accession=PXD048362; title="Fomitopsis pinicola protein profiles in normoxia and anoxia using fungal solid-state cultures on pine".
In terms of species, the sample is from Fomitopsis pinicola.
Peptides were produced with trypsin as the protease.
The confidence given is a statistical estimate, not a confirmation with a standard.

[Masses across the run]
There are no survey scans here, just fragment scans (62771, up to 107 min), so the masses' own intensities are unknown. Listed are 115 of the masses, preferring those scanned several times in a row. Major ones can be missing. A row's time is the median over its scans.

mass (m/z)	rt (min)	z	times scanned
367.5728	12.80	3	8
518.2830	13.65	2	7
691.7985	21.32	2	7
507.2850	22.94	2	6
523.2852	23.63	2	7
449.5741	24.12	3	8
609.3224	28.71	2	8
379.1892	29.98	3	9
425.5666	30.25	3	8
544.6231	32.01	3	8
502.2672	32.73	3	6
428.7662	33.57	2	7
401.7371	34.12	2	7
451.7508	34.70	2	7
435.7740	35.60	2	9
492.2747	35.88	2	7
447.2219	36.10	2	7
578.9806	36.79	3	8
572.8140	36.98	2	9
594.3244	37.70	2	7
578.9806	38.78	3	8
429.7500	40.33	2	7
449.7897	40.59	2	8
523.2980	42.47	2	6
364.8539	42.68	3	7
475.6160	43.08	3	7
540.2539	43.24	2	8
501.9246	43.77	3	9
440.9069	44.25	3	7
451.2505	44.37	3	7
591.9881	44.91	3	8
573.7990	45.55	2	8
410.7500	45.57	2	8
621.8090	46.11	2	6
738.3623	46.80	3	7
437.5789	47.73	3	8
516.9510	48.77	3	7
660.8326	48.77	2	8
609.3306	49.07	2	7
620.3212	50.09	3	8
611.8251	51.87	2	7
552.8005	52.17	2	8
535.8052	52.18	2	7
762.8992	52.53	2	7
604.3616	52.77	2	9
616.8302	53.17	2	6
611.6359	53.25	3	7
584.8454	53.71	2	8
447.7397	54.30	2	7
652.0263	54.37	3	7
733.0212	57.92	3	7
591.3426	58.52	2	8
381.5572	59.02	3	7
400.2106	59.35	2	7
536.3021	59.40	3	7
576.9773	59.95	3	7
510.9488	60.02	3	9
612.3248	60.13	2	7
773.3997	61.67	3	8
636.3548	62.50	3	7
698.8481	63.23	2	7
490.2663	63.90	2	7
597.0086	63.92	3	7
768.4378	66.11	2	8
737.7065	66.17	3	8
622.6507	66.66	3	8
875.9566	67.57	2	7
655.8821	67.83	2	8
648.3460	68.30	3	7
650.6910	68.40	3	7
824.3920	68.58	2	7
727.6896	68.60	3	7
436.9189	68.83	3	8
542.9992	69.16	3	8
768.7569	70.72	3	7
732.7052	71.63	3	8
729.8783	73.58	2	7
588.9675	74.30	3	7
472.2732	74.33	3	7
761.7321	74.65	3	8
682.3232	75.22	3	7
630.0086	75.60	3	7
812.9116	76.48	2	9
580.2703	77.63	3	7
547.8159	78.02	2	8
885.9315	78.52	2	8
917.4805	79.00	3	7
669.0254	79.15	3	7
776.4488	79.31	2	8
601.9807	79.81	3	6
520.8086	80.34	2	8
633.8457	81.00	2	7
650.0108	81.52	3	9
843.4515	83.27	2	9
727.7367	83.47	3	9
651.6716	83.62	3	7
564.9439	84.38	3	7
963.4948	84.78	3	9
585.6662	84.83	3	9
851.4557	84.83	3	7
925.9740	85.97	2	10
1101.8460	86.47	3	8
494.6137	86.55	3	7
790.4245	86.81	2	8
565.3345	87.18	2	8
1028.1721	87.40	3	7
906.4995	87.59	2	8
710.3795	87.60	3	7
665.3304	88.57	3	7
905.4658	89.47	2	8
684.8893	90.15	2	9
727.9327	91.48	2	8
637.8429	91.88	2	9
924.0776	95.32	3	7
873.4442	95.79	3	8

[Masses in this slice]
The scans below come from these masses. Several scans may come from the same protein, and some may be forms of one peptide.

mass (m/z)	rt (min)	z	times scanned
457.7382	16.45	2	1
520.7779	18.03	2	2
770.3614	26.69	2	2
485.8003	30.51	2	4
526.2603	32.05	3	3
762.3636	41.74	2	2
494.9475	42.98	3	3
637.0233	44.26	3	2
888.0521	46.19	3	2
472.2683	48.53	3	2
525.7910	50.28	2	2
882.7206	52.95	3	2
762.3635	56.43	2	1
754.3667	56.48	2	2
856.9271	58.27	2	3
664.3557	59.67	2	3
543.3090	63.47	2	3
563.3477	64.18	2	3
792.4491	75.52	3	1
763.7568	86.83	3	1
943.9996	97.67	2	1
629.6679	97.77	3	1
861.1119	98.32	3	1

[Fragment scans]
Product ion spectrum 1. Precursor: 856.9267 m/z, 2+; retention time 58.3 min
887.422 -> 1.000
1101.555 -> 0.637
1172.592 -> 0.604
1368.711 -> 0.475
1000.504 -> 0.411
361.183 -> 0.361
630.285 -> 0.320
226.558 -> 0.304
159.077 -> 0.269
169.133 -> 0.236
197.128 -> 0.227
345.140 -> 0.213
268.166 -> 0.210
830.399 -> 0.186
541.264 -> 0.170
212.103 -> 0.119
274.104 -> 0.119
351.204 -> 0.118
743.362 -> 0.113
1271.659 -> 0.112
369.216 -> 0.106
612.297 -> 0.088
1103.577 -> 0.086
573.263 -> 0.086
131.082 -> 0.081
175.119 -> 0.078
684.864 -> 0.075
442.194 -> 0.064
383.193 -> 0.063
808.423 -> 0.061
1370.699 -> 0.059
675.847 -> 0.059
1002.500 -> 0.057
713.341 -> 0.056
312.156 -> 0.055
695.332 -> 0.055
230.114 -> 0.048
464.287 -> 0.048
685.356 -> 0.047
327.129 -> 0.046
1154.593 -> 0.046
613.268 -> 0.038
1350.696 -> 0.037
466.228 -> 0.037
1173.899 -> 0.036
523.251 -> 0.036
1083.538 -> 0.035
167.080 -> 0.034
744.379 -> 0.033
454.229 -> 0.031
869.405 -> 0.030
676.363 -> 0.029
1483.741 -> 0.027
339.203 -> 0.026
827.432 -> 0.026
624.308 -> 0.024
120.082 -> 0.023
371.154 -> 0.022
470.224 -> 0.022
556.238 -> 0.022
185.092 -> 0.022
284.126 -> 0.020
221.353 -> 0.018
Interpreted peaks: a(2)+ = 131.082, b(2)+ = 159.077, int. PV-CO = 169.133, y(1)+ = 175.119, int. PV = 197.128, b(3)-H2O+ = 212.103, b(3)+ = 230.114, int. PVA = 268.166, int. SAD = 274.104, int. ADP = 284.126, int. DPV = 312.156, b(4)-H2O+ = 327.129, b(4)+ = 345.140, y(3)+ = 361.183, int. PVAT = 369.216, int. SADP = 371.154, int. ADPV = 383.193, b(5)+ = 442.194, b(6)-H2O+ = 523.251, b(6)+ = 541.264, y(5)-NH3+ = 556.238, y(5)+ = 573.263, b(7)+ = 612.297, y(6)+ = 630.285, y(14)++ = 684.864, a(8)+ = 685.356, b(8)-H2O+ = 695.332, b(8)+ = 713.341, y(7)+ = 743.362, b(9)-H2O+ = 808.423, y(8)+ = 830.399, y(9)-H2O+ = 869.405, y(9)+ = 887.422, y(10)+ = 1000.504, y(11)-H2O+ = 1083.538, y(11)+ = 1101.555, y(12)+ = 1172.592, y(13)+ = 1271.659, y(14)-H2O+ = 1350.696, y(14)+ = 1368.711, y(15)+ = 1483.741
Match: ASADPVATIGSIGPDGER (firm, 99%)
Protein: ATP citrate synthase (FOMPIDRAFT_1136654, S8F2S2, Fomitopsis schrenkii)

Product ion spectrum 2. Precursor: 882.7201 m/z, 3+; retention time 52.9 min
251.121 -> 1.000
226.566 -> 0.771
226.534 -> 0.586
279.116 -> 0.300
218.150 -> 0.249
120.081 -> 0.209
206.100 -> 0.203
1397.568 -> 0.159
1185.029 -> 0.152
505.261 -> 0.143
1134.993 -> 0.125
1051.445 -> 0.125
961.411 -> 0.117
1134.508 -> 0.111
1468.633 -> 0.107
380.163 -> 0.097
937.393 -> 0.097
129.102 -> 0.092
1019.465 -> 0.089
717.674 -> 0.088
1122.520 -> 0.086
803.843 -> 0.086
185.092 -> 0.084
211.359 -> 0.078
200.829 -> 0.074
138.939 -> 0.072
Interpreted peaks: Imm-F = 120.081, y(1)-H2O+ = 129.102, y(2)+ = 218.150, a(2)+ = 251.121, b(2)+ = 279.116, b(3)+ = 380.163, y(5)+ = 505.261, y(9)+ = 937.393, y(10)+ = 1051.445, y(14)+ = 1397.568, y(15)+ = 1468.633
Match: MFTTEVQFGHAGSMANSDTETADAK (good, 90%)
Protein: ATP citrate synthase (FOMPIDRAFT_1136654, S8F2S2, Fomitopsis schrenkii)

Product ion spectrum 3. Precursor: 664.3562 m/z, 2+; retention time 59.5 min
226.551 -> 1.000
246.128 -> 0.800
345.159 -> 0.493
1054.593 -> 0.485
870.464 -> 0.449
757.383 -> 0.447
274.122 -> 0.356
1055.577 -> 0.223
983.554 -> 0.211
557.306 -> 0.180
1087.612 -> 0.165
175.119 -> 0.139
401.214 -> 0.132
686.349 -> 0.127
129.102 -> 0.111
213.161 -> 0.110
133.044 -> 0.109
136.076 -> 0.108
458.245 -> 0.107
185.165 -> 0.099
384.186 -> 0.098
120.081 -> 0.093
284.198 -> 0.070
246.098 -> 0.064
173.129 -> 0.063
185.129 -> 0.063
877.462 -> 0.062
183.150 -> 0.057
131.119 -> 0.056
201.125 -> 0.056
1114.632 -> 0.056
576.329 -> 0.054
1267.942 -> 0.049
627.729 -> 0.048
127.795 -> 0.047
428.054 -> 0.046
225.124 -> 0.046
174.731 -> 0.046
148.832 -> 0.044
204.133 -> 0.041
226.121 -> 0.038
Interpreted peaks: a(1)+ = 133.044, y(1)+ = 175.119, int. IA = 185.129, a(2)+ = 246.128, b(2)+ = 274.122, b(3)+ = 345.159, y(3)-NH3+ = 384.186, y(3)+ = 401.214, b(4)+ = 458.245, y(5)+ = 557.306, y(6)+ = 686.349, y(7)+ = 757.383, y(8)+ = 870.464, y(9)+ = 983.554, y(10)+ = 1054.593
Match: C[Carbamidomethyl]IALIAEGVPER (firm, 99%)
Protein: ATP citrate synthase (FOMPIDRAFT_1136654, S8F2S2, Fomitopsis schrenkii)

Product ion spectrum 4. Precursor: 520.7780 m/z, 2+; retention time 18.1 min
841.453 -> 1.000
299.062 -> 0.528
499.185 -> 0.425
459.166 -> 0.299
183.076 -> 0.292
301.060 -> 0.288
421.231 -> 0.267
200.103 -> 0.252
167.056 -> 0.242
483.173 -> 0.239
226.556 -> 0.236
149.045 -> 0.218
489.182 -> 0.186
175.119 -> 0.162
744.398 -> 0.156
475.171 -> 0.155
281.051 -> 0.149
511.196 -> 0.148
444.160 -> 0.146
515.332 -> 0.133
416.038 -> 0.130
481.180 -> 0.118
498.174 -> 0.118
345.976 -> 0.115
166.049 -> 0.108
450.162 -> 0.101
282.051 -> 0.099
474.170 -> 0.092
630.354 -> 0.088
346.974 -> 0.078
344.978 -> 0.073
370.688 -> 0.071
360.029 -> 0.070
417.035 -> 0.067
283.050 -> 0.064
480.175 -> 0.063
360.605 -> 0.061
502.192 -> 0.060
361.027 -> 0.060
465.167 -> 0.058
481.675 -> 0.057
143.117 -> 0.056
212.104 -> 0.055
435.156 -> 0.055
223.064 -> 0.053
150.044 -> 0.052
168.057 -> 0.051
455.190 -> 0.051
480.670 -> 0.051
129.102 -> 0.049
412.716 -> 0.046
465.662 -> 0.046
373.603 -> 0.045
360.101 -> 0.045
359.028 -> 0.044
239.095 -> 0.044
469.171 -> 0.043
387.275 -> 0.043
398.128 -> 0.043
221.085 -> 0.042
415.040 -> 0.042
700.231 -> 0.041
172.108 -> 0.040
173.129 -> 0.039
Interpreted peaks: a(2)+ = 172.108, y(1)+ = 175.119, b(2)-NH3+ = 183.076, b(2)+ = 200.103, y(3)+ = 387.275, y(7)-NH3++ = 412.716, y(7)++ = 421.231, int. QPND = 455.190, y(4)+ = 515.332, y(5)+ = 630.354, y(6)+ = 744.398, y(7)+ = 841.453
Match: AQPNDQIVR (firm, 99%)
Protein: ATP citrate synthase (FOMPIDRAFT_1136654, S8F2S2, Fomitopsis schrenkii)

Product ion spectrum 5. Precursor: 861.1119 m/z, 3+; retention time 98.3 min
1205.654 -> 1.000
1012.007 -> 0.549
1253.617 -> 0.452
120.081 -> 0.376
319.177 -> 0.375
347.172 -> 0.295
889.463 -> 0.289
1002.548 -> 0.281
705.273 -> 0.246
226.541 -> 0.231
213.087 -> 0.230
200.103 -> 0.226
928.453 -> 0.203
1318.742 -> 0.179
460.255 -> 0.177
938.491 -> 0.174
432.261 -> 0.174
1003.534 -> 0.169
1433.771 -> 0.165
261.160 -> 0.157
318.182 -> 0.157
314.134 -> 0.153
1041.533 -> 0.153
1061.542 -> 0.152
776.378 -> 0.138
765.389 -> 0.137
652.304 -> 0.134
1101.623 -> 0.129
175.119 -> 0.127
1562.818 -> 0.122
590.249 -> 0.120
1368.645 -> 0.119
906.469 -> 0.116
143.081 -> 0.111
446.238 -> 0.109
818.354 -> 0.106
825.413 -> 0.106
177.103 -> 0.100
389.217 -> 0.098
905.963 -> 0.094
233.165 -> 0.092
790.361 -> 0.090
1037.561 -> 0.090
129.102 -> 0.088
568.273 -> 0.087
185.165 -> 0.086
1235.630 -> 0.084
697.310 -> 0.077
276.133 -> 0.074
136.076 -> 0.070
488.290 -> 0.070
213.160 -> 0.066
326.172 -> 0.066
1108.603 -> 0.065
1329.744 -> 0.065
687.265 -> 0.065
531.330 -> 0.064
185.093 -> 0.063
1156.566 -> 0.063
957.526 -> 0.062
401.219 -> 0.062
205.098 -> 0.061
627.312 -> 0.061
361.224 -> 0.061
Interpreted peaks: Imm-F = 120.081, Imm-Y = 136.076, b(2)+ = 143.081, y(1)+ = 175.119, int. GF-CO = 177.103, int. PD-CO = 185.093, int. IV-CO = 185.165, b(3)+ = 200.103, int. GF = 205.098, int. PD = 213.087, int. IV = 213.160, int. FI-CO = 233.165, int. FI = 261.160, int. AGF = 276.133, int. PDT = 314.134, int. GFI = 318.182, a(4)+ = 319.177, int. DLP = 326.172, b(4)+ = 347.172, int. AGFI = 389.217, a(5)+ = 432.261, b(5)+ = 460.255, y(4)+ = 568.273, int. PDTFE = 590.249, y(5)+ = 697.310, int. PDTFED = 705.273, y(6)+ = 825.413, y(15)++ = 905.963, y(15)++ isotope = 906.469, y(7)+ = 938.491, y(17)++ = 1012.007, y(8)+ = 1037.561, y(18)++ = 1061.542, y(9)+ = 1108.603, y(10)+ = 1205.654, y(11)+ = 1318.742, y(12)+ = 1433.771, y(13)+ = 1562.818
Match: AAGFIVPDTFEDLPAVLKETYER (firm, 99%)
Protein: ATP citrate synthase (FOMPIDRAFT_1136654, S8F2S2, Fomitopsis schrenkii)

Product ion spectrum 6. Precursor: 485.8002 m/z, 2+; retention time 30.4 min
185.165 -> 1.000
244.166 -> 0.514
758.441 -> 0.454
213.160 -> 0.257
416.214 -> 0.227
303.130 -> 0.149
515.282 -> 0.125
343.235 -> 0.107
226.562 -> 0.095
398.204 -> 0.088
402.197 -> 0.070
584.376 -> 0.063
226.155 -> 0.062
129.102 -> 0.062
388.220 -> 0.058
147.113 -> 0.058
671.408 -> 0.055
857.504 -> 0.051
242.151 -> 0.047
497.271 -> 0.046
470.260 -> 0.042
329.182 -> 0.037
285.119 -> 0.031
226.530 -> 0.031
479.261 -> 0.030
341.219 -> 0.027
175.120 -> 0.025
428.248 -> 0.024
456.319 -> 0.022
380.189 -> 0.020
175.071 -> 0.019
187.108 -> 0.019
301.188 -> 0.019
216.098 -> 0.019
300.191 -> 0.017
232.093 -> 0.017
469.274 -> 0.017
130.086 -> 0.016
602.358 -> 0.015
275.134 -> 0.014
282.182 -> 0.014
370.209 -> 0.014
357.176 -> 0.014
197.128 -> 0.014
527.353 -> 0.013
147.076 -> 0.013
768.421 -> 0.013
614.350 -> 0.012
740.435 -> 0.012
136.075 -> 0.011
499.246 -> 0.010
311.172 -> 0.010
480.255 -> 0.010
Interpreted peaks: y(1)-H2O+ = 129.102, y(1)-NH3+ = 130.086, int. SS-CO = 147.076, y(1)+ = 147.113, int. SS = 175.071, a(2)+ = 185.165, int. VS = 187.108, int. VP = 197.128, b(2)+ = 213.160, int. SGA = 216.098, y(2)-H2O+ = 226.155, int. SSG = 232.093, int. GAI = 242.151, y(2)+ = 244.166, b(3)-H2O+ = 282.182, b(3)+ = 300.191, int. SSGA = 303.130, int. SGAI = 329.182, int. GAIV = 341.219, y(3)+ = 343.235, y(4)+ = 456.319, b(6)-H2O+ = 497.271, b(6)+ = 515.282, y(5)+ = 527.353, y(6)+ = 584.376, y(7)+ = 671.408, y(8)-H2O+ = 740.435, y(8)+ = 758.441, y(9)+ = 857.504
Match: LVSSGAIVPK (firm, 99%)
Protein: ATP citrate synthase (FOMPIDRAFT_1136654, S8F2S2, Fomitopsis schrenkii)

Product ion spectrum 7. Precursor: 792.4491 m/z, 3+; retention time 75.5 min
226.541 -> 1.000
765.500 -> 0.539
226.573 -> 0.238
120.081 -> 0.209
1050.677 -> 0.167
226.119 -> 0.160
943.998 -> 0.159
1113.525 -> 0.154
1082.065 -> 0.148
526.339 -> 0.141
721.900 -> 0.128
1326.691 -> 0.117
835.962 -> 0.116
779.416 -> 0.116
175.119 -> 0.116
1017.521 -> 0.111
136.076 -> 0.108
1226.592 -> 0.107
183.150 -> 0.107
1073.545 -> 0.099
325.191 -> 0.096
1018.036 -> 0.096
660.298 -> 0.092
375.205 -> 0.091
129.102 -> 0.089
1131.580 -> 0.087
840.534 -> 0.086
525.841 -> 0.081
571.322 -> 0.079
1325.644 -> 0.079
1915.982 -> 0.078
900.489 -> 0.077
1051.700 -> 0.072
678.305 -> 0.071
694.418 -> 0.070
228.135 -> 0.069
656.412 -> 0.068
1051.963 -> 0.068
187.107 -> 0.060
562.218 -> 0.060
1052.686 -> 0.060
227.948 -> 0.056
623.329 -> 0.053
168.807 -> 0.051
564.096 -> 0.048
Interpreted peaks: y(1)-H2O+ = 129.102, Imm-Y = 136.076, y(11)++ = 525.841, y(7)+ = 656.412, y(9)+ = 840.534, y(11)+ = 1050.677, b(10)+ = 1113.525, b(11)+ = 1226.592
Match: VYGPDTHITEIVPLALGVAGKPK (tentative, 60%)
Protein: ATP citrate synthase (FOMPIDRAFT_1136654, S8F2S2, Fomitopsis schrenkii), if the peptide is right

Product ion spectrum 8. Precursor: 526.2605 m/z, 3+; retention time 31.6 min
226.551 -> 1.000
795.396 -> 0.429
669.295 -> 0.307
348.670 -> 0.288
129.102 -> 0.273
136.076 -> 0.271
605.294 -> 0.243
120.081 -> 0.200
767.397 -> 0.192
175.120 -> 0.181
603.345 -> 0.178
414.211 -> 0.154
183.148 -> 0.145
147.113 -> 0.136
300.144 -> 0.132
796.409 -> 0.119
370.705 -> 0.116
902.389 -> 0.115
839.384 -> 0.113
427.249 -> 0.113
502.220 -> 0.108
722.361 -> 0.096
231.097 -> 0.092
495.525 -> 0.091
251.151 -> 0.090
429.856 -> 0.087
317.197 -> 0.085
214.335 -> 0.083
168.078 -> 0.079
Interpreted peaks: y(1)-H2O+ = 129.102, Imm-Y = 136.076, y(1)+ = 147.113, b(5)++ = 300.144, b(6)++ = 348.670, b(4)+ = 502.220, y(5)-CH4SO+ = 605.294, y(5)+ = 669.295, b(7)+ = 795.396
Match: SEREPPVIPM[Oxidation]DYK (firm, 99%)
Protein: ATP citrate synthase (FOMPIDRAFT_1136654, S8F2S2, Fomitopsis schrenkii)

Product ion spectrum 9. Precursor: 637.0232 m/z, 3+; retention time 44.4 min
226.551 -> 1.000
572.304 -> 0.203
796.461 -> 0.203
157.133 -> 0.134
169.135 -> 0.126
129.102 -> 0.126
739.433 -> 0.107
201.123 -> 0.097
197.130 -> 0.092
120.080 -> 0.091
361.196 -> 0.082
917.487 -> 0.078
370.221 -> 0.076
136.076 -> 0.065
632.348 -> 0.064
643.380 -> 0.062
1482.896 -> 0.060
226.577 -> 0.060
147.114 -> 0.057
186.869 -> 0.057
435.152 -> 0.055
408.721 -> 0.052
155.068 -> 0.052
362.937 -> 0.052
Interpreted peaks: y(1)-H2O+ = 129.102, y(1)+ = 147.114, y(7)++ = 370.221, b(8)++ = 408.721, y(7)+ = 739.433, y(8)+ = 796.461, b(9)+ = 917.487
Match: NPVHSIAPTPVGPPSPTIK (good, 90%)
Protein: ATP citrate synthase (FOMPIDRAFT_1136654, S8F2S2, Fomitopsis schrenkii)

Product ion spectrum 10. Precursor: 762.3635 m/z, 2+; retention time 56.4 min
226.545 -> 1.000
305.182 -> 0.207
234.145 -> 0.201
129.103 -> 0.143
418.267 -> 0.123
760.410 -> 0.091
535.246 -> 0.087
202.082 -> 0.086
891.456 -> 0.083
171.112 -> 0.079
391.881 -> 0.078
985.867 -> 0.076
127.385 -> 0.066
Interpreted peaks: y(1)-H2O+ = 129.103, b(2)+ = 171.112, int. SGG = 202.082, y(2)+ = 234.145, y(3)+ = 305.182, y(4)+ = 418.267, y(7)+ = 760.410, y(8)+ = 891.456
Match: IGNSGGM[Oxidation]MDNIIASK (fair, 80%); or IGNSGGMM[Oxidation]DNIIASK (speculative, 10%)
Same sequence; the site is what is uncertain.
Protein: ATP citrate synthase (FOMPIDRAFT_1136654, S8F2S2, Fomitopsis schrenkii)

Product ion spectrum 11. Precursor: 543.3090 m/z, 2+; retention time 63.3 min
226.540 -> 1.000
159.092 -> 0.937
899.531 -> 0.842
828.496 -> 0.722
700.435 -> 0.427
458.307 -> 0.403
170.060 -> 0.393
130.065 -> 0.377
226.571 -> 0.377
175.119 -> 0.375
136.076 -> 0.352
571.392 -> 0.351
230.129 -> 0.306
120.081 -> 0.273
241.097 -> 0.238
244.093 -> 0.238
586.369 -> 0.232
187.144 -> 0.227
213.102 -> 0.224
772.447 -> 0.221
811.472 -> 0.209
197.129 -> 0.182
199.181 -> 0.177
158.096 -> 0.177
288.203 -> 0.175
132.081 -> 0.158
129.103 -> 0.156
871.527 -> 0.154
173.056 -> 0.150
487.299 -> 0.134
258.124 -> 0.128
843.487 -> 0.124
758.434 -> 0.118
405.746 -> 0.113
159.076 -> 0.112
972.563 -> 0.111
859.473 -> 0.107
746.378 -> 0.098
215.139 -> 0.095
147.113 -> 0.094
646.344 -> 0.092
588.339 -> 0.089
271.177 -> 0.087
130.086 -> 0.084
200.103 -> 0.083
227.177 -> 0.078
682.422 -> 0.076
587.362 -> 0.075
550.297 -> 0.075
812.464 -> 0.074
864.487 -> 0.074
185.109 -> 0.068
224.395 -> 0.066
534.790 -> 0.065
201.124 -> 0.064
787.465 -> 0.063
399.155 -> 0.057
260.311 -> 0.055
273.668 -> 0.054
Interpreted peaks: Imm-W = 159.092, y(1)+ = 175.119, int. LI-CO = 199.181, int. AQ = 200.103, int. LI = 227.177, a(2)+ = 230.129, b(2)+ = 258.124, y(2)-NH3+ = 271.177, y(2)+ = 288.203, y(7)-H2O++ = 405.746, y(4)+ = 458.307, y(5)+ = 571.392, y(6)-H2O+ = 682.422, y(6)+ = 700.435, y(7)-NH3+ = 811.472, y(7)+ = 828.496, y(8)+ = 899.531
Match: WAQELGLIR (firm, 99%)
Protein: ATP citrate synthase (FOMPIDRAFT_1136654, S8F2S2, Fomitopsis schrenkii)
Further peaks fit a co-eluting peptide: DGAAWVAQLR [z=2] - b(2)+ = 173.056, b(3)+ = 244.093, y(4)+ = 487.299, y(5)+ = 586.369, y(6)+ = 772.447, y(7)+ = 843.487

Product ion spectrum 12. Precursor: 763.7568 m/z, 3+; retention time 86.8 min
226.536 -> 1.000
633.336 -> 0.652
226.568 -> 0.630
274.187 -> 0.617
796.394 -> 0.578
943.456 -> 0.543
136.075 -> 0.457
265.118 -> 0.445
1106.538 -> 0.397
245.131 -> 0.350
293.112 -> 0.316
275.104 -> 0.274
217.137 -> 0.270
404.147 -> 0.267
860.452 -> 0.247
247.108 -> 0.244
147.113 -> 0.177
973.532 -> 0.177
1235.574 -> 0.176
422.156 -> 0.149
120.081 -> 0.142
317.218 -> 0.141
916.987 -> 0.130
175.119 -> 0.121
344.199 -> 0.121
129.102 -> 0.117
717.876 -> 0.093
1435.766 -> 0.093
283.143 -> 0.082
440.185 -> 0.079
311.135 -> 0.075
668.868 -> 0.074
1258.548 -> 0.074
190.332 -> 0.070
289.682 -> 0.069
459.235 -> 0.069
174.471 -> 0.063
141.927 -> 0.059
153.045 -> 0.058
Interpreted peaks: y(1)-H2O+ = 129.102, Imm-Y = 136.075, y(1)+ = 147.113, a(2)+ = 217.137, b(2)+ = 245.131, y(3)+ = 317.218, b(3)+ = 344.199, y(13)++ = 717.876, y(16)++ = 860.452, y(17)++ = 916.987, y(18)++ = 973.532
Match: MLVLLGEVGGVEEYRVIDAVK (good, 90%)
Protein: ATP citrate synthase (FOMPIDRAFT_1136654, S8F2S2, Fomitopsis schrenkii)
Further peaks fit a co-eluting peptide: EYEYFYPFDVR [z=2] - y(1)+ = 175.119, y(2)+ = 274.187, b(2)+ = 293.112, b(3)+ = 422.156, y(5)+ = 633.336, y(6)+ = 796.394, y(9)+ = 1235.574

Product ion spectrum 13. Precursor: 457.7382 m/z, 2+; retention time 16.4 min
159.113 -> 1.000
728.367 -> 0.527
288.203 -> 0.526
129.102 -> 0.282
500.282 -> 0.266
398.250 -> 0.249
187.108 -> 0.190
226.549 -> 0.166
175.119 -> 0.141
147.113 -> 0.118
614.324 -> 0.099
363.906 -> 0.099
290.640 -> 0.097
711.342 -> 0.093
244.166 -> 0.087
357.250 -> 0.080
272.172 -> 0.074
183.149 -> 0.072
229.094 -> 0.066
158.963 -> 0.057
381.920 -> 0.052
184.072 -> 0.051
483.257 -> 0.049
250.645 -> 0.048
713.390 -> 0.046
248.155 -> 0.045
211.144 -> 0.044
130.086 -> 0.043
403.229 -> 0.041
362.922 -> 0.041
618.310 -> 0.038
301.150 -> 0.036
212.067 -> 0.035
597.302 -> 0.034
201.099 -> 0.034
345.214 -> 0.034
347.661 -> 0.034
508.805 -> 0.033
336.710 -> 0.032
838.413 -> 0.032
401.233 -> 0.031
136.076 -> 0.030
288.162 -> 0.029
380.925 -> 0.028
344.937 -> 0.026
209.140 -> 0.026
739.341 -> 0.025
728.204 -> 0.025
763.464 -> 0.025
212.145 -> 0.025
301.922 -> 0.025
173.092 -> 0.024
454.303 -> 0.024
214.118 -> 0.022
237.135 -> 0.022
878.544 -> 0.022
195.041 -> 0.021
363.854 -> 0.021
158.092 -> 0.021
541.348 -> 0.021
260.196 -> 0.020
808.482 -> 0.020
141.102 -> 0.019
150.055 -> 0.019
Interpreted peaks: y(1)-NH3+ = 158.092, a(2)+ = 159.113, y(1)+ = 175.119, b(2)+ = 187.108, int. NN-CO = 201.099, int. VN = 214.118, int. NN = 229.094, y(4)++ = 250.645, y(2)+ = 288.203, b(3)+ = 301.150, y(3)+ = 403.229, y(4)-NH3+ = 483.257, y(4)+ = 500.282, y(5)-NH3+ = 597.302, y(5)+ = 614.324, y(6)-NH3+ = 711.342, y(6)+ = 728.367
Match: SVNNPDLR (firm, 99%)
Protein: ATP citrate synthase (FOMPIDRAFT_1136654, S8F2S2, Fomitopsis schrenkii)
Further peaks fit a co-eluting peptide: RIAGPPQAKPIPK [z=3] - y(1)+ = 147.113, y(2)+ = 244.166, y(3)+ = 357.250, b(4)+ = 398.250, y(4)+ = 454.303, y(8)+ = 878.544

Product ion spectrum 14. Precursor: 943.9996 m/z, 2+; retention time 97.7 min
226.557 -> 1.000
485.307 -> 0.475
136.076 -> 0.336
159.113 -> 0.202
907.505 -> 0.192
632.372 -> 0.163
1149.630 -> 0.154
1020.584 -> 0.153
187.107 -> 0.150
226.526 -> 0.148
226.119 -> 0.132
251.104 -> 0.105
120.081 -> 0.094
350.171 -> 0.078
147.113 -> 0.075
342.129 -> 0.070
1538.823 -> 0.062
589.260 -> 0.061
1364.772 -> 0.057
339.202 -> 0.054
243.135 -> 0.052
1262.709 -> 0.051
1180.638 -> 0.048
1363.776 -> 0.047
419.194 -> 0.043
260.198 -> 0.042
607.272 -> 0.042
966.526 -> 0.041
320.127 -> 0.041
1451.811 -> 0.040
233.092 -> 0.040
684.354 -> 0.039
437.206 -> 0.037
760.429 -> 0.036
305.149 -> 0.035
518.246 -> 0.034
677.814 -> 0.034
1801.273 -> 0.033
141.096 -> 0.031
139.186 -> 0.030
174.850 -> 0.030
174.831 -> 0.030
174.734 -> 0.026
Interpreted peaks: Imm-F = 120.081, Imm-Y = 136.076, y(1)+ = 147.113, a(2)+ = 159.113, b(2)+ = 187.107, int. PQ = 226.119, int. YS-H2O = 233.092, int. LE = 243.135, int. YS = 251.104, y(2)+ = 260.198, int. PQI = 339.202, b(3)+ = 350.171, b(4)-H2O+ = 419.194, b(4)+ = 437.206, y(4)+ = 485.307, b(6)-H2O+ = 607.272, y(5)+ = 632.372, y(6)+ = 760.429, y(7)+ = 907.505, y(8)+ = 1020.584, y(9)+ = 1149.630, y(10)+ = 1262.709, y(11)+ = 1363.776, y(11)+ isotope = 1364.772
Match: SVYSSTLEIFQFPQIK (firm, 99%)
Protein: ATP citrate synthase (FOMPIDRAFT_1136654, S8F2S2, Fomitopsis schrenkii)

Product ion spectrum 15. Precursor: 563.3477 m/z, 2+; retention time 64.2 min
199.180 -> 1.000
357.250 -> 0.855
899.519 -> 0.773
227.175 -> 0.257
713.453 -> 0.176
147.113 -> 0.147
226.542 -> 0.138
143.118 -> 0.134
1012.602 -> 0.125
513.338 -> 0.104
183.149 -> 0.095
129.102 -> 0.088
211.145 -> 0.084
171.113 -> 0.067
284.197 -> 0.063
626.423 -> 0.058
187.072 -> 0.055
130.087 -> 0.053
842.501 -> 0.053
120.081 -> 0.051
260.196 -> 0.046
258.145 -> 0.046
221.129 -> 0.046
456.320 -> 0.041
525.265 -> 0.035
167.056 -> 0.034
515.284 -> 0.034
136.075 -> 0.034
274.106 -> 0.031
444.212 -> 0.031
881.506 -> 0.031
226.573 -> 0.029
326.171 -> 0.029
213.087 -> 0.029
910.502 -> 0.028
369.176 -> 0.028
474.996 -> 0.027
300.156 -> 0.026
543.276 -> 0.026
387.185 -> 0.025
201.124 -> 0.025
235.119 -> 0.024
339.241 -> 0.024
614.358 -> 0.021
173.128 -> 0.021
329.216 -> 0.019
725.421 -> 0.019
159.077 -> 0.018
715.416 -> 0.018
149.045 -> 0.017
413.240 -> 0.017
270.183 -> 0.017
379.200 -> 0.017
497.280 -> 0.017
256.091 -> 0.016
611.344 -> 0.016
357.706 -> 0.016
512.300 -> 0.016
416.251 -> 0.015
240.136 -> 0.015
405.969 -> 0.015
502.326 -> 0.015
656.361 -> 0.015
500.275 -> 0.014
Interpreted peaks: y(1)-H2O+ = 129.102, y(1)-NH3+ = 130.087, int. LG-CO = 143.118, y(1)+ = 147.113, int. GE-CO = 159.077, int. LG = 171.113, int. SL-CO = 173.128, int. PI-CO = 183.149, int. GE = 187.072, a(2)+ = 199.180, int. SL = 201.124, int. PI = 211.145, b(2)+ = 227.175, int. SLG-H2O = 240.136, int. GES-H2O = 256.091, int. SLG = 258.145, y(2)+ = 260.196, int. LGV = 270.183, int. GES = 274.106, b(3)+ = 284.197, int. LGE = 300.156, y(3)-H2O+ = 339.241, y(3)+ = 357.250, int. LGES = 387.185, b(4)+ = 413.240, y(4)+ = 456.320, b(5)+ = 500.275, y(5)+ = 513.338, y(6)+ = 626.423, y(7)+ = 713.453, y(8)+ = 842.501, y(9)-H2O+ = 881.506, y(9)+ = 899.519, y(10)+ = 1012.602
Match: LLGESLGVPIK (firm, 99%)
Protein: ATP citrate synthase (FOMPIDRAFT_1136654, S8F2S2, Fomitopsis schrenkii)

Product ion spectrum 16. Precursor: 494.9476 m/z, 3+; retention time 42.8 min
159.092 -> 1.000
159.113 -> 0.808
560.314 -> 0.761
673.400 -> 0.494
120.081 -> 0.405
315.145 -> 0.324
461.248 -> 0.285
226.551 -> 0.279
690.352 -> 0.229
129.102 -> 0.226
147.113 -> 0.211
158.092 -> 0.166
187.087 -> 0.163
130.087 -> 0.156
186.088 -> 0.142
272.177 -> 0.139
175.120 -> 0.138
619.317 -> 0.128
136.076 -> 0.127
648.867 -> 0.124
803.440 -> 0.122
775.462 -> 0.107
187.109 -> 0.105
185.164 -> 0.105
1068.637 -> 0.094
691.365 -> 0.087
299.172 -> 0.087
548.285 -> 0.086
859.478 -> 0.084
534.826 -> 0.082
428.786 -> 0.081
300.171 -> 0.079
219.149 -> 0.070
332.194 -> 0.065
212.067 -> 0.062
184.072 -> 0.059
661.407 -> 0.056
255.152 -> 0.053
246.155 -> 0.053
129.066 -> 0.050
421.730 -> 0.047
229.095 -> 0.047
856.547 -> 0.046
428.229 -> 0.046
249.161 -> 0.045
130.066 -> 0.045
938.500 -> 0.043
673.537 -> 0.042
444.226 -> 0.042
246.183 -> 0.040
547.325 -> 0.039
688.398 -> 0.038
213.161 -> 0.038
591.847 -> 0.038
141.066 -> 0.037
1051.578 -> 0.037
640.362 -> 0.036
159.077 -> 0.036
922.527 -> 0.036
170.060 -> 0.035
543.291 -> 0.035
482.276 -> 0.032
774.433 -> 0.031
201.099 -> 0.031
Against scan 13, the neutral mass is about 568.36 Da heavier. Recurring here: scan 13's b(2)+. Moved by the same mass, divided by the ion's charge: scan 13's y(4)+ to 1068.637 (y(9)+ here), y(4)++ to 534.826 (y(9)++ here).
Interpreted peaks: y(1)-H2O+ = 129.102, y(1)-NH3+ = 130.087, y(1)+ = 147.113, a(2)+ = 159.113, b(2)+ = 187.109, y(2)+ = 246.183, y(7)++ = 428.786, int. PDLR = 482.276, y(9)++ = 534.826, y(10)++ = 591.847, y(11)-NH3++ = 640.362, y(11)++ = 648.867, y(9)+ = 1068.637
Match: SVNNPDLRVELVK (firm, 99%)
Protein: ATP citrate synthase (FOMPIDRAFT_1136654, S8F2S2, Fomitopsis schrenkii)
Further peaks fit a co-eluting peptide: GAWIVNTAR [z=2] - b(2)+ = 129.066, y(1)+ = 175.120, y(2)+ = 246.155, b(3)+ = 315.145, b(4)+ = 428.229, y(4)+ = 461.248, y(5)+ = 560.314, y(6)+ = 673.400, y(7)+ = 859.478

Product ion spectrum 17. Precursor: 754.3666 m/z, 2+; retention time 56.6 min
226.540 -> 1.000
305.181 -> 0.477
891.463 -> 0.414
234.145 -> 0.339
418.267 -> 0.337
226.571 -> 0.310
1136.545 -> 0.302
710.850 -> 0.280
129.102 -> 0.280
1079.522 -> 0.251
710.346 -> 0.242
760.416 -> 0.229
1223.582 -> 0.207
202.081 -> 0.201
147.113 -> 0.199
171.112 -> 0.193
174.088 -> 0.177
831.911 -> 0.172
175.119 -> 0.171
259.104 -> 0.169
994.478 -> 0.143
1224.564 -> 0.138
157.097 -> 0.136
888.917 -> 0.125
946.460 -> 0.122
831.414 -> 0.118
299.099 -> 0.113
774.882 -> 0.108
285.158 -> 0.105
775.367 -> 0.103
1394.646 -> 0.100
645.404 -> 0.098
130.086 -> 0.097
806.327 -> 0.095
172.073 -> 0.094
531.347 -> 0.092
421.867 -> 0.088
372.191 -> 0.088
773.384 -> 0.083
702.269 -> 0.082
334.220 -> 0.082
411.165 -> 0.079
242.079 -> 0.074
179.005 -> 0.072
Interpreted peaks: y(1)-H2O+ = 129.102, y(1)-NH3+ = 130.086, y(1)+ = 147.113, b(2)+ = 171.112, int. GN = 172.073, int. NS-CO = 174.088, int. NS = 202.081, y(2)+ = 234.145, int. GNS = 259.104, b(3)+ = 285.158, y(3)+ = 305.181, b(4)+ = 372.191, y(4)+ = 418.267, y(5)+ = 531.347, y(6)+ = 645.404, y(7)+ = 760.416, y(8)+ = 891.463, y(10)+ = 1079.522, y(11)+ = 1136.545, y(12)+ = 1223.582, y(14)+ = 1394.646
Match: IGNSGGMMDNIIASK (firm, 99%)
Protein: ATP citrate synthase (FOMPIDRAFT_1136654, S8F2S2, Fomitopsis schrenkii)

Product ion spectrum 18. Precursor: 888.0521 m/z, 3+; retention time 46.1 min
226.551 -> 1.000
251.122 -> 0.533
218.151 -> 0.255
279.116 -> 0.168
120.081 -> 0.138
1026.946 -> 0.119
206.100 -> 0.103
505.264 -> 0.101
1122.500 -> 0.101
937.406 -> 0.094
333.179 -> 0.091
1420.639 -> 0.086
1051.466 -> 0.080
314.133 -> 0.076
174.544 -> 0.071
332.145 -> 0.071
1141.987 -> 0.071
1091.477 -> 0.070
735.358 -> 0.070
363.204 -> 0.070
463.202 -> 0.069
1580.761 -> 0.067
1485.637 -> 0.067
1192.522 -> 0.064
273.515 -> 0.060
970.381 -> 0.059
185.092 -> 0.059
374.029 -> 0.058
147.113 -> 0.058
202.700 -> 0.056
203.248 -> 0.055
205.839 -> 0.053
Compared with scan 2, the neutral mass is about 16.00 Da heavier. The peaks in common include scan 2's b(2)+, y(2)+, y(5)+, y(9)+ and y(10)+.
Interpreted peaks: Imm-F = 120.081, y(1)+ = 147.113, y(2)+ = 218.151, a(2)+ = 251.122, b(2)+ = 279.116, int. TTE-H2O = 314.133, int. TTE = 332.145, y(3)+ = 333.179, b(4)-H2O+ = 463.202, y(5)+ = 505.264, y(7)+ = 735.358, y(9)+ = 937.406, y(20)++ = 1026.946, y(10)+ = 1051.466, y(21)++ = 1091.477, y(11)+ = 1122.500, y(22)++ = 1141.987, y(23)++ = 1192.522
Match: MFTTEVQFGHAGSM[Oxidation]ANSDTETADAK (firm, 99%)
Protein: ATP citrate synthase (FOMPIDRAFT_1136654, S8F2S2, Fomitopsis schrenkii)

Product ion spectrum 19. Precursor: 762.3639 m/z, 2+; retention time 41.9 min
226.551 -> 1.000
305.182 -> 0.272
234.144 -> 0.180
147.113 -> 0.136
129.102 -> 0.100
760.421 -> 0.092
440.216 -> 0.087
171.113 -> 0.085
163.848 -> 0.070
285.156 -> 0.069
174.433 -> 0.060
Interpreted peaks: y(1)-H2O+ = 129.102, y(1)+ = 147.113, b(2)+ = 171.113, y(2)+ = 234.144, b(3)+ = 285.156, y(3)+ = 305.182, y(7)+ = 760.421
Match: IGNSGGMM[Oxidation]DNIIASK (tentative, 45%); or IGNSGGM[Oxidation]MDNIIASK (tentative, 45%)
Same sequence; the site is what is uncertain.
Protein: ATP citrate synthase (FOMPIDRAFT_1136654, S8F2S2, Fomitopsis schrenkii)

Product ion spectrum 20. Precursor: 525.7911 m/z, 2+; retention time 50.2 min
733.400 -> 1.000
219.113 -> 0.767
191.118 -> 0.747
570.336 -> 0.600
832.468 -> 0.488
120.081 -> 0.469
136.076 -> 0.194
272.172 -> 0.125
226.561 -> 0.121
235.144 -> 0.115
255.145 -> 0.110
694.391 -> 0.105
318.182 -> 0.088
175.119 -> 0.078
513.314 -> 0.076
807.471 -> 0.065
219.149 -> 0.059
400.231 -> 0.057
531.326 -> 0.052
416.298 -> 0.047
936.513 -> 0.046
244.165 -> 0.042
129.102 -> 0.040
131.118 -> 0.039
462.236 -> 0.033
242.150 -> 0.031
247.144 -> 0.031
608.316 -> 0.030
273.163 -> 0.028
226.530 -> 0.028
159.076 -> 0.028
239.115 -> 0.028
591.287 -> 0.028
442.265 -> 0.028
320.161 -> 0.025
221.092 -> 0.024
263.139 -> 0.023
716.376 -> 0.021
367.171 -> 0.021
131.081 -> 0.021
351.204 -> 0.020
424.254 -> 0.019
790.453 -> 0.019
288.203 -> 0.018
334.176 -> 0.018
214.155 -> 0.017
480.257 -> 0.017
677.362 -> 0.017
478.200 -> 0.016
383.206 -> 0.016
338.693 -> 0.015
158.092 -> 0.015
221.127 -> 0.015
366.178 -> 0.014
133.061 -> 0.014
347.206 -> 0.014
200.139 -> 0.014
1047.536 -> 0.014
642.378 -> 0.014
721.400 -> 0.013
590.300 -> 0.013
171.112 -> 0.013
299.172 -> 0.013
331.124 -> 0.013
Interpreted peaks: Imm-F = 120.081, Imm-Y = 136.076, y(1)-NH3+ = 158.092, int. GL = 171.112, y(1)+ = 175.119, a(2)+ = 191.118, int. LQ-CO = 214.155, b(2)+ = 219.113, int. FV-CO = 219.149, int. YG = 221.092, int. VY-CO = 235.144, int. LQ = 242.150, int. FV = 247.144, y(2)-NH3+ = 255.145, int. VY = 263.139, y(2)+ = 272.172, int. GLQ = 299.172, b(3)+ = 318.182, int. VYG = 320.161, int. YGL = 334.176, y(3)-NH3+ = 383.206, y(3)+ = 400.231, int. YGLQ = 462.236, y(4)+ = 513.314, y(5)+ = 570.336, y(6)-NH3+ = 716.376, y(6)+ = 733.400, y(7)+ = 832.468
Match: AFVYGLQPR (firm, 99%)
Protein: ATP citrate synthase (FOMPIDRAFT_1136654, S8F2S2, Fomitopsis schrenkii)

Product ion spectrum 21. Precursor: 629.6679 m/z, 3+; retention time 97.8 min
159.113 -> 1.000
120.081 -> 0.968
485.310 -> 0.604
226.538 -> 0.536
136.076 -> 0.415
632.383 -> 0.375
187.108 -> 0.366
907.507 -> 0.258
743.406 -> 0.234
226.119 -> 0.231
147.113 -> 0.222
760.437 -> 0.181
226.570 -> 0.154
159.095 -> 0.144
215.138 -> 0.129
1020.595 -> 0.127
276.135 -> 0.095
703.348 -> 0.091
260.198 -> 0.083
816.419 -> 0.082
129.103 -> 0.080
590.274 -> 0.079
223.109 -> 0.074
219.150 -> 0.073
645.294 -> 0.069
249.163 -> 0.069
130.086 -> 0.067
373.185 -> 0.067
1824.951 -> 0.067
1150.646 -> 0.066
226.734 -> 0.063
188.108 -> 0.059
Same neutral mass as scan 14, at another charge and at about the same time. Shared peaks include scan 14's b(2)+, y(1)+, y(2)+, y(4)+, y(5)+, y(6)+, y(7)+ and y(8)+.
Interpreted peaks: Imm-F = 120.081, y(1)-H2O+ = 129.103, y(1)-NH3+ = 130.086, Imm-Y = 136.076, y(1)+ = 147.113, a(2)+ = 159.113, b(2)+ = 187.108, int. TL = 215.138, int. PQ = 226.119, y(2)+ = 260.198, int. FQ = 276.135, int. QFP = 373.185, y(4)+ = 485.310, y(5)+ = 632.383, y(6)-NH3+ = 743.406, y(6)+ = 760.437, y(7)+ = 907.507, y(8)+ = 1020.595
Match: SVYSSTLEIFQFPQIK (firm, 99%)
Protein: ATP citrate synthase (FOMPIDRAFT_1136654, S8F2S2, Fomitopsis schrenkii)

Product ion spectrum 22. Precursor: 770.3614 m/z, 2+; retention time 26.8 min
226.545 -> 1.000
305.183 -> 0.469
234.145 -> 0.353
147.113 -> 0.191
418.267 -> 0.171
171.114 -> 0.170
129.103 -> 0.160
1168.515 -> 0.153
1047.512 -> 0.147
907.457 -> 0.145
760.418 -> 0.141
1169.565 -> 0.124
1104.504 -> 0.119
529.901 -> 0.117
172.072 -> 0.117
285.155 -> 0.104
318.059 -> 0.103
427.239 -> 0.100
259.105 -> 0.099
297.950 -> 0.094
Compared with scan 17, this peptide measures about 31.99 Da heavier. Shared peaks include that scan's b(2)+, b(3)+, y(1)+, y(2)+, y(3)+, y(4)+ and y(7)+.
Interpreted peaks: y(1)-H2O+ = 129.103, y(1)+ = 147.113, b(2)+ = 171.114, int. GN = 172.072, y(2)+ = 234.145, int. GNS = 259.105, b(3)+ = 285.155, y(3)+ = 305.183, y(4)+ = 418.267, y(7)+ = 760.418, y(8)+ = 907.457, y(10)-CH4SO+ = 1047.512
Match: IGNSGGM[Oxidation]M[Oxidation]DNIIASK (firm, 99%)
Protein: ATP citrate synthase (FOMPIDRAFT_1136654, S8F2S2, Fomitopsis schrenkii)

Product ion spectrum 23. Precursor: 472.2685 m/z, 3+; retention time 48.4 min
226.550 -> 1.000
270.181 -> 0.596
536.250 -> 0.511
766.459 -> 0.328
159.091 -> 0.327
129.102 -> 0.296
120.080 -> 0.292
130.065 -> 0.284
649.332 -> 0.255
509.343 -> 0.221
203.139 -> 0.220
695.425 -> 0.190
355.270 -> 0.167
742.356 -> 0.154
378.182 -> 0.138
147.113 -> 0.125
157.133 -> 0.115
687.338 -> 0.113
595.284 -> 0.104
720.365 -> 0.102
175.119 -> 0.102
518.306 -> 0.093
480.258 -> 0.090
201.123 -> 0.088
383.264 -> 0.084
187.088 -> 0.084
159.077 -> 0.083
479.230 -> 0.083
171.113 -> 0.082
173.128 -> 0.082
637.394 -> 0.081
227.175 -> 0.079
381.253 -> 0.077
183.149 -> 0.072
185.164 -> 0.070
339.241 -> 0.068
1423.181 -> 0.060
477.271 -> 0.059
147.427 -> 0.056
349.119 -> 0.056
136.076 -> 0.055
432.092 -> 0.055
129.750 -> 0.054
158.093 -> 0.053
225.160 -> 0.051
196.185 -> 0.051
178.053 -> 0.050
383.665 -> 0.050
Interpreted peaks: y(1)-H2O+ = 129.102, y(1)+ = 147.113, Imm-W = 159.091, y(2)-NH3+ = 201.123, b(3)+ = 339.241, y(3)+ = 378.182, y(4)+ = 479.230, b(5)+ = 509.343, y(5)+ = 536.250, y(6)+ = 649.332, b(6)+ = 695.425, y(7)+ = 720.365, b(7)+ = 766.459
Match: KPIVAWAIGTC[Carbamidomethyl]AK (firm, 99%)
Protein: ATP citrate synthase (FOMPIDRAFT_1136654, S8F2S2, Fomitopsis schrenkii)

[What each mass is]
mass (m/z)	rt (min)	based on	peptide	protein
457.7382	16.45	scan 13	SVNNPDLR	ATP citrate synthase (S8F2S2)
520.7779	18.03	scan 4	AQPNDQIVR	ATP citrate synthase (S8F2S2)
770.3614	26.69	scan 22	IGNSGGM[Oxidation]M[Oxidation]DNIIASK	ATP citrate synthase (S8F2S2)
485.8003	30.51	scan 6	LVSSGAIVPK	ATP citrate synthase (S8F2S2)
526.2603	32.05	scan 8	SEREPPVIPM[Oxidation]DYK	ATP citrate synthase (S8F2S2)
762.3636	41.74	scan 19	IGNSGGMM[Oxidation]DNIIASK (site uncertain)	ATP citrate synthase (S8F2S2)
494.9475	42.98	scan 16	SVNNPDLRVELVK	ATP citrate synthase (S8F2S2)
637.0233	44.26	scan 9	NPVHSIAPTPVGPPSPTIK	ATP citrate synthase (S8F2S2)
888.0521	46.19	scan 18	MFTTEVQFGHAGSM[Oxidation]ANSDTETADAK	ATP citrate synthase (S8F2S2)
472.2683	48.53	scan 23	KPIVAWAIGTC[Carbamidomethyl]AK	ATP citrate synthase (S8F2S2)
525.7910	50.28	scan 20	AFVYGLQPR	ATP citrate synthase (S8F2S2)
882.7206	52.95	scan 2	MFTTEVQFGHAGSMANSDTETADAK	ATP citrate synthase (S8F2S2)
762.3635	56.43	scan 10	IGNSGGM[Oxidation]MDNIIASK (site uncertain)	ATP citrate synthase (S8F2S2)
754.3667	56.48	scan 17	IGNSGGMMDNIIASK	ATP citrate synthase (S8F2S2)
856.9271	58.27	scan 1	ASADPVATIGSIGPDGER	ATP citrate synthase (S8F2S2)
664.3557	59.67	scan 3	C[Carbamidomethyl]IALIAEGVPER	ATP citrate synthase (S8F2S2)
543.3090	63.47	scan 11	WAQELGLIR	ATP citrate synthase (S8F2S2)
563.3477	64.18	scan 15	LLGESLGVPIK	ATP citrate synthase (S8F2S2)
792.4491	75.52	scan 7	VYGPDTHITEIVPLALGVAGKPK (uncertain)	ATP citrate synthase (S8F2S2), if the peptide is right
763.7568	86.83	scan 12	MLVLLGEVGGVEEYRVIDAVK	ATP citrate synthase (S8F2S2)
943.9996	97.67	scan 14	SVYSSTLEIFQFPQIK	ATP citrate synthase (S8F2S2)
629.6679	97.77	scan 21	SVYSSTLEIFQFPQIK	ATP citrate synthase (S8F2S2)
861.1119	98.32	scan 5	AAGFIVPDTFEDLPAVLKETYER	ATP citrate synthase (S8F2S2)

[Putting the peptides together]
- Scans 1, 2, 3, 4, 5, 6, 8, 9, 10, 11, 12, 13, 14, 15, 16, 17, 18, 19, 20, 21, 22 and 23: 17 peptides of ATP citrate synthase (FOMPIDRAFT_1136654, S8F2S2, Fomitopsis schrenkii). These scans cover residues 51-61, 85-130, 152-160, 230-257, 289-303, 365-385, 391-428, 434-488 and 632-644 of its 761 residues. Scan 7 may belong here too.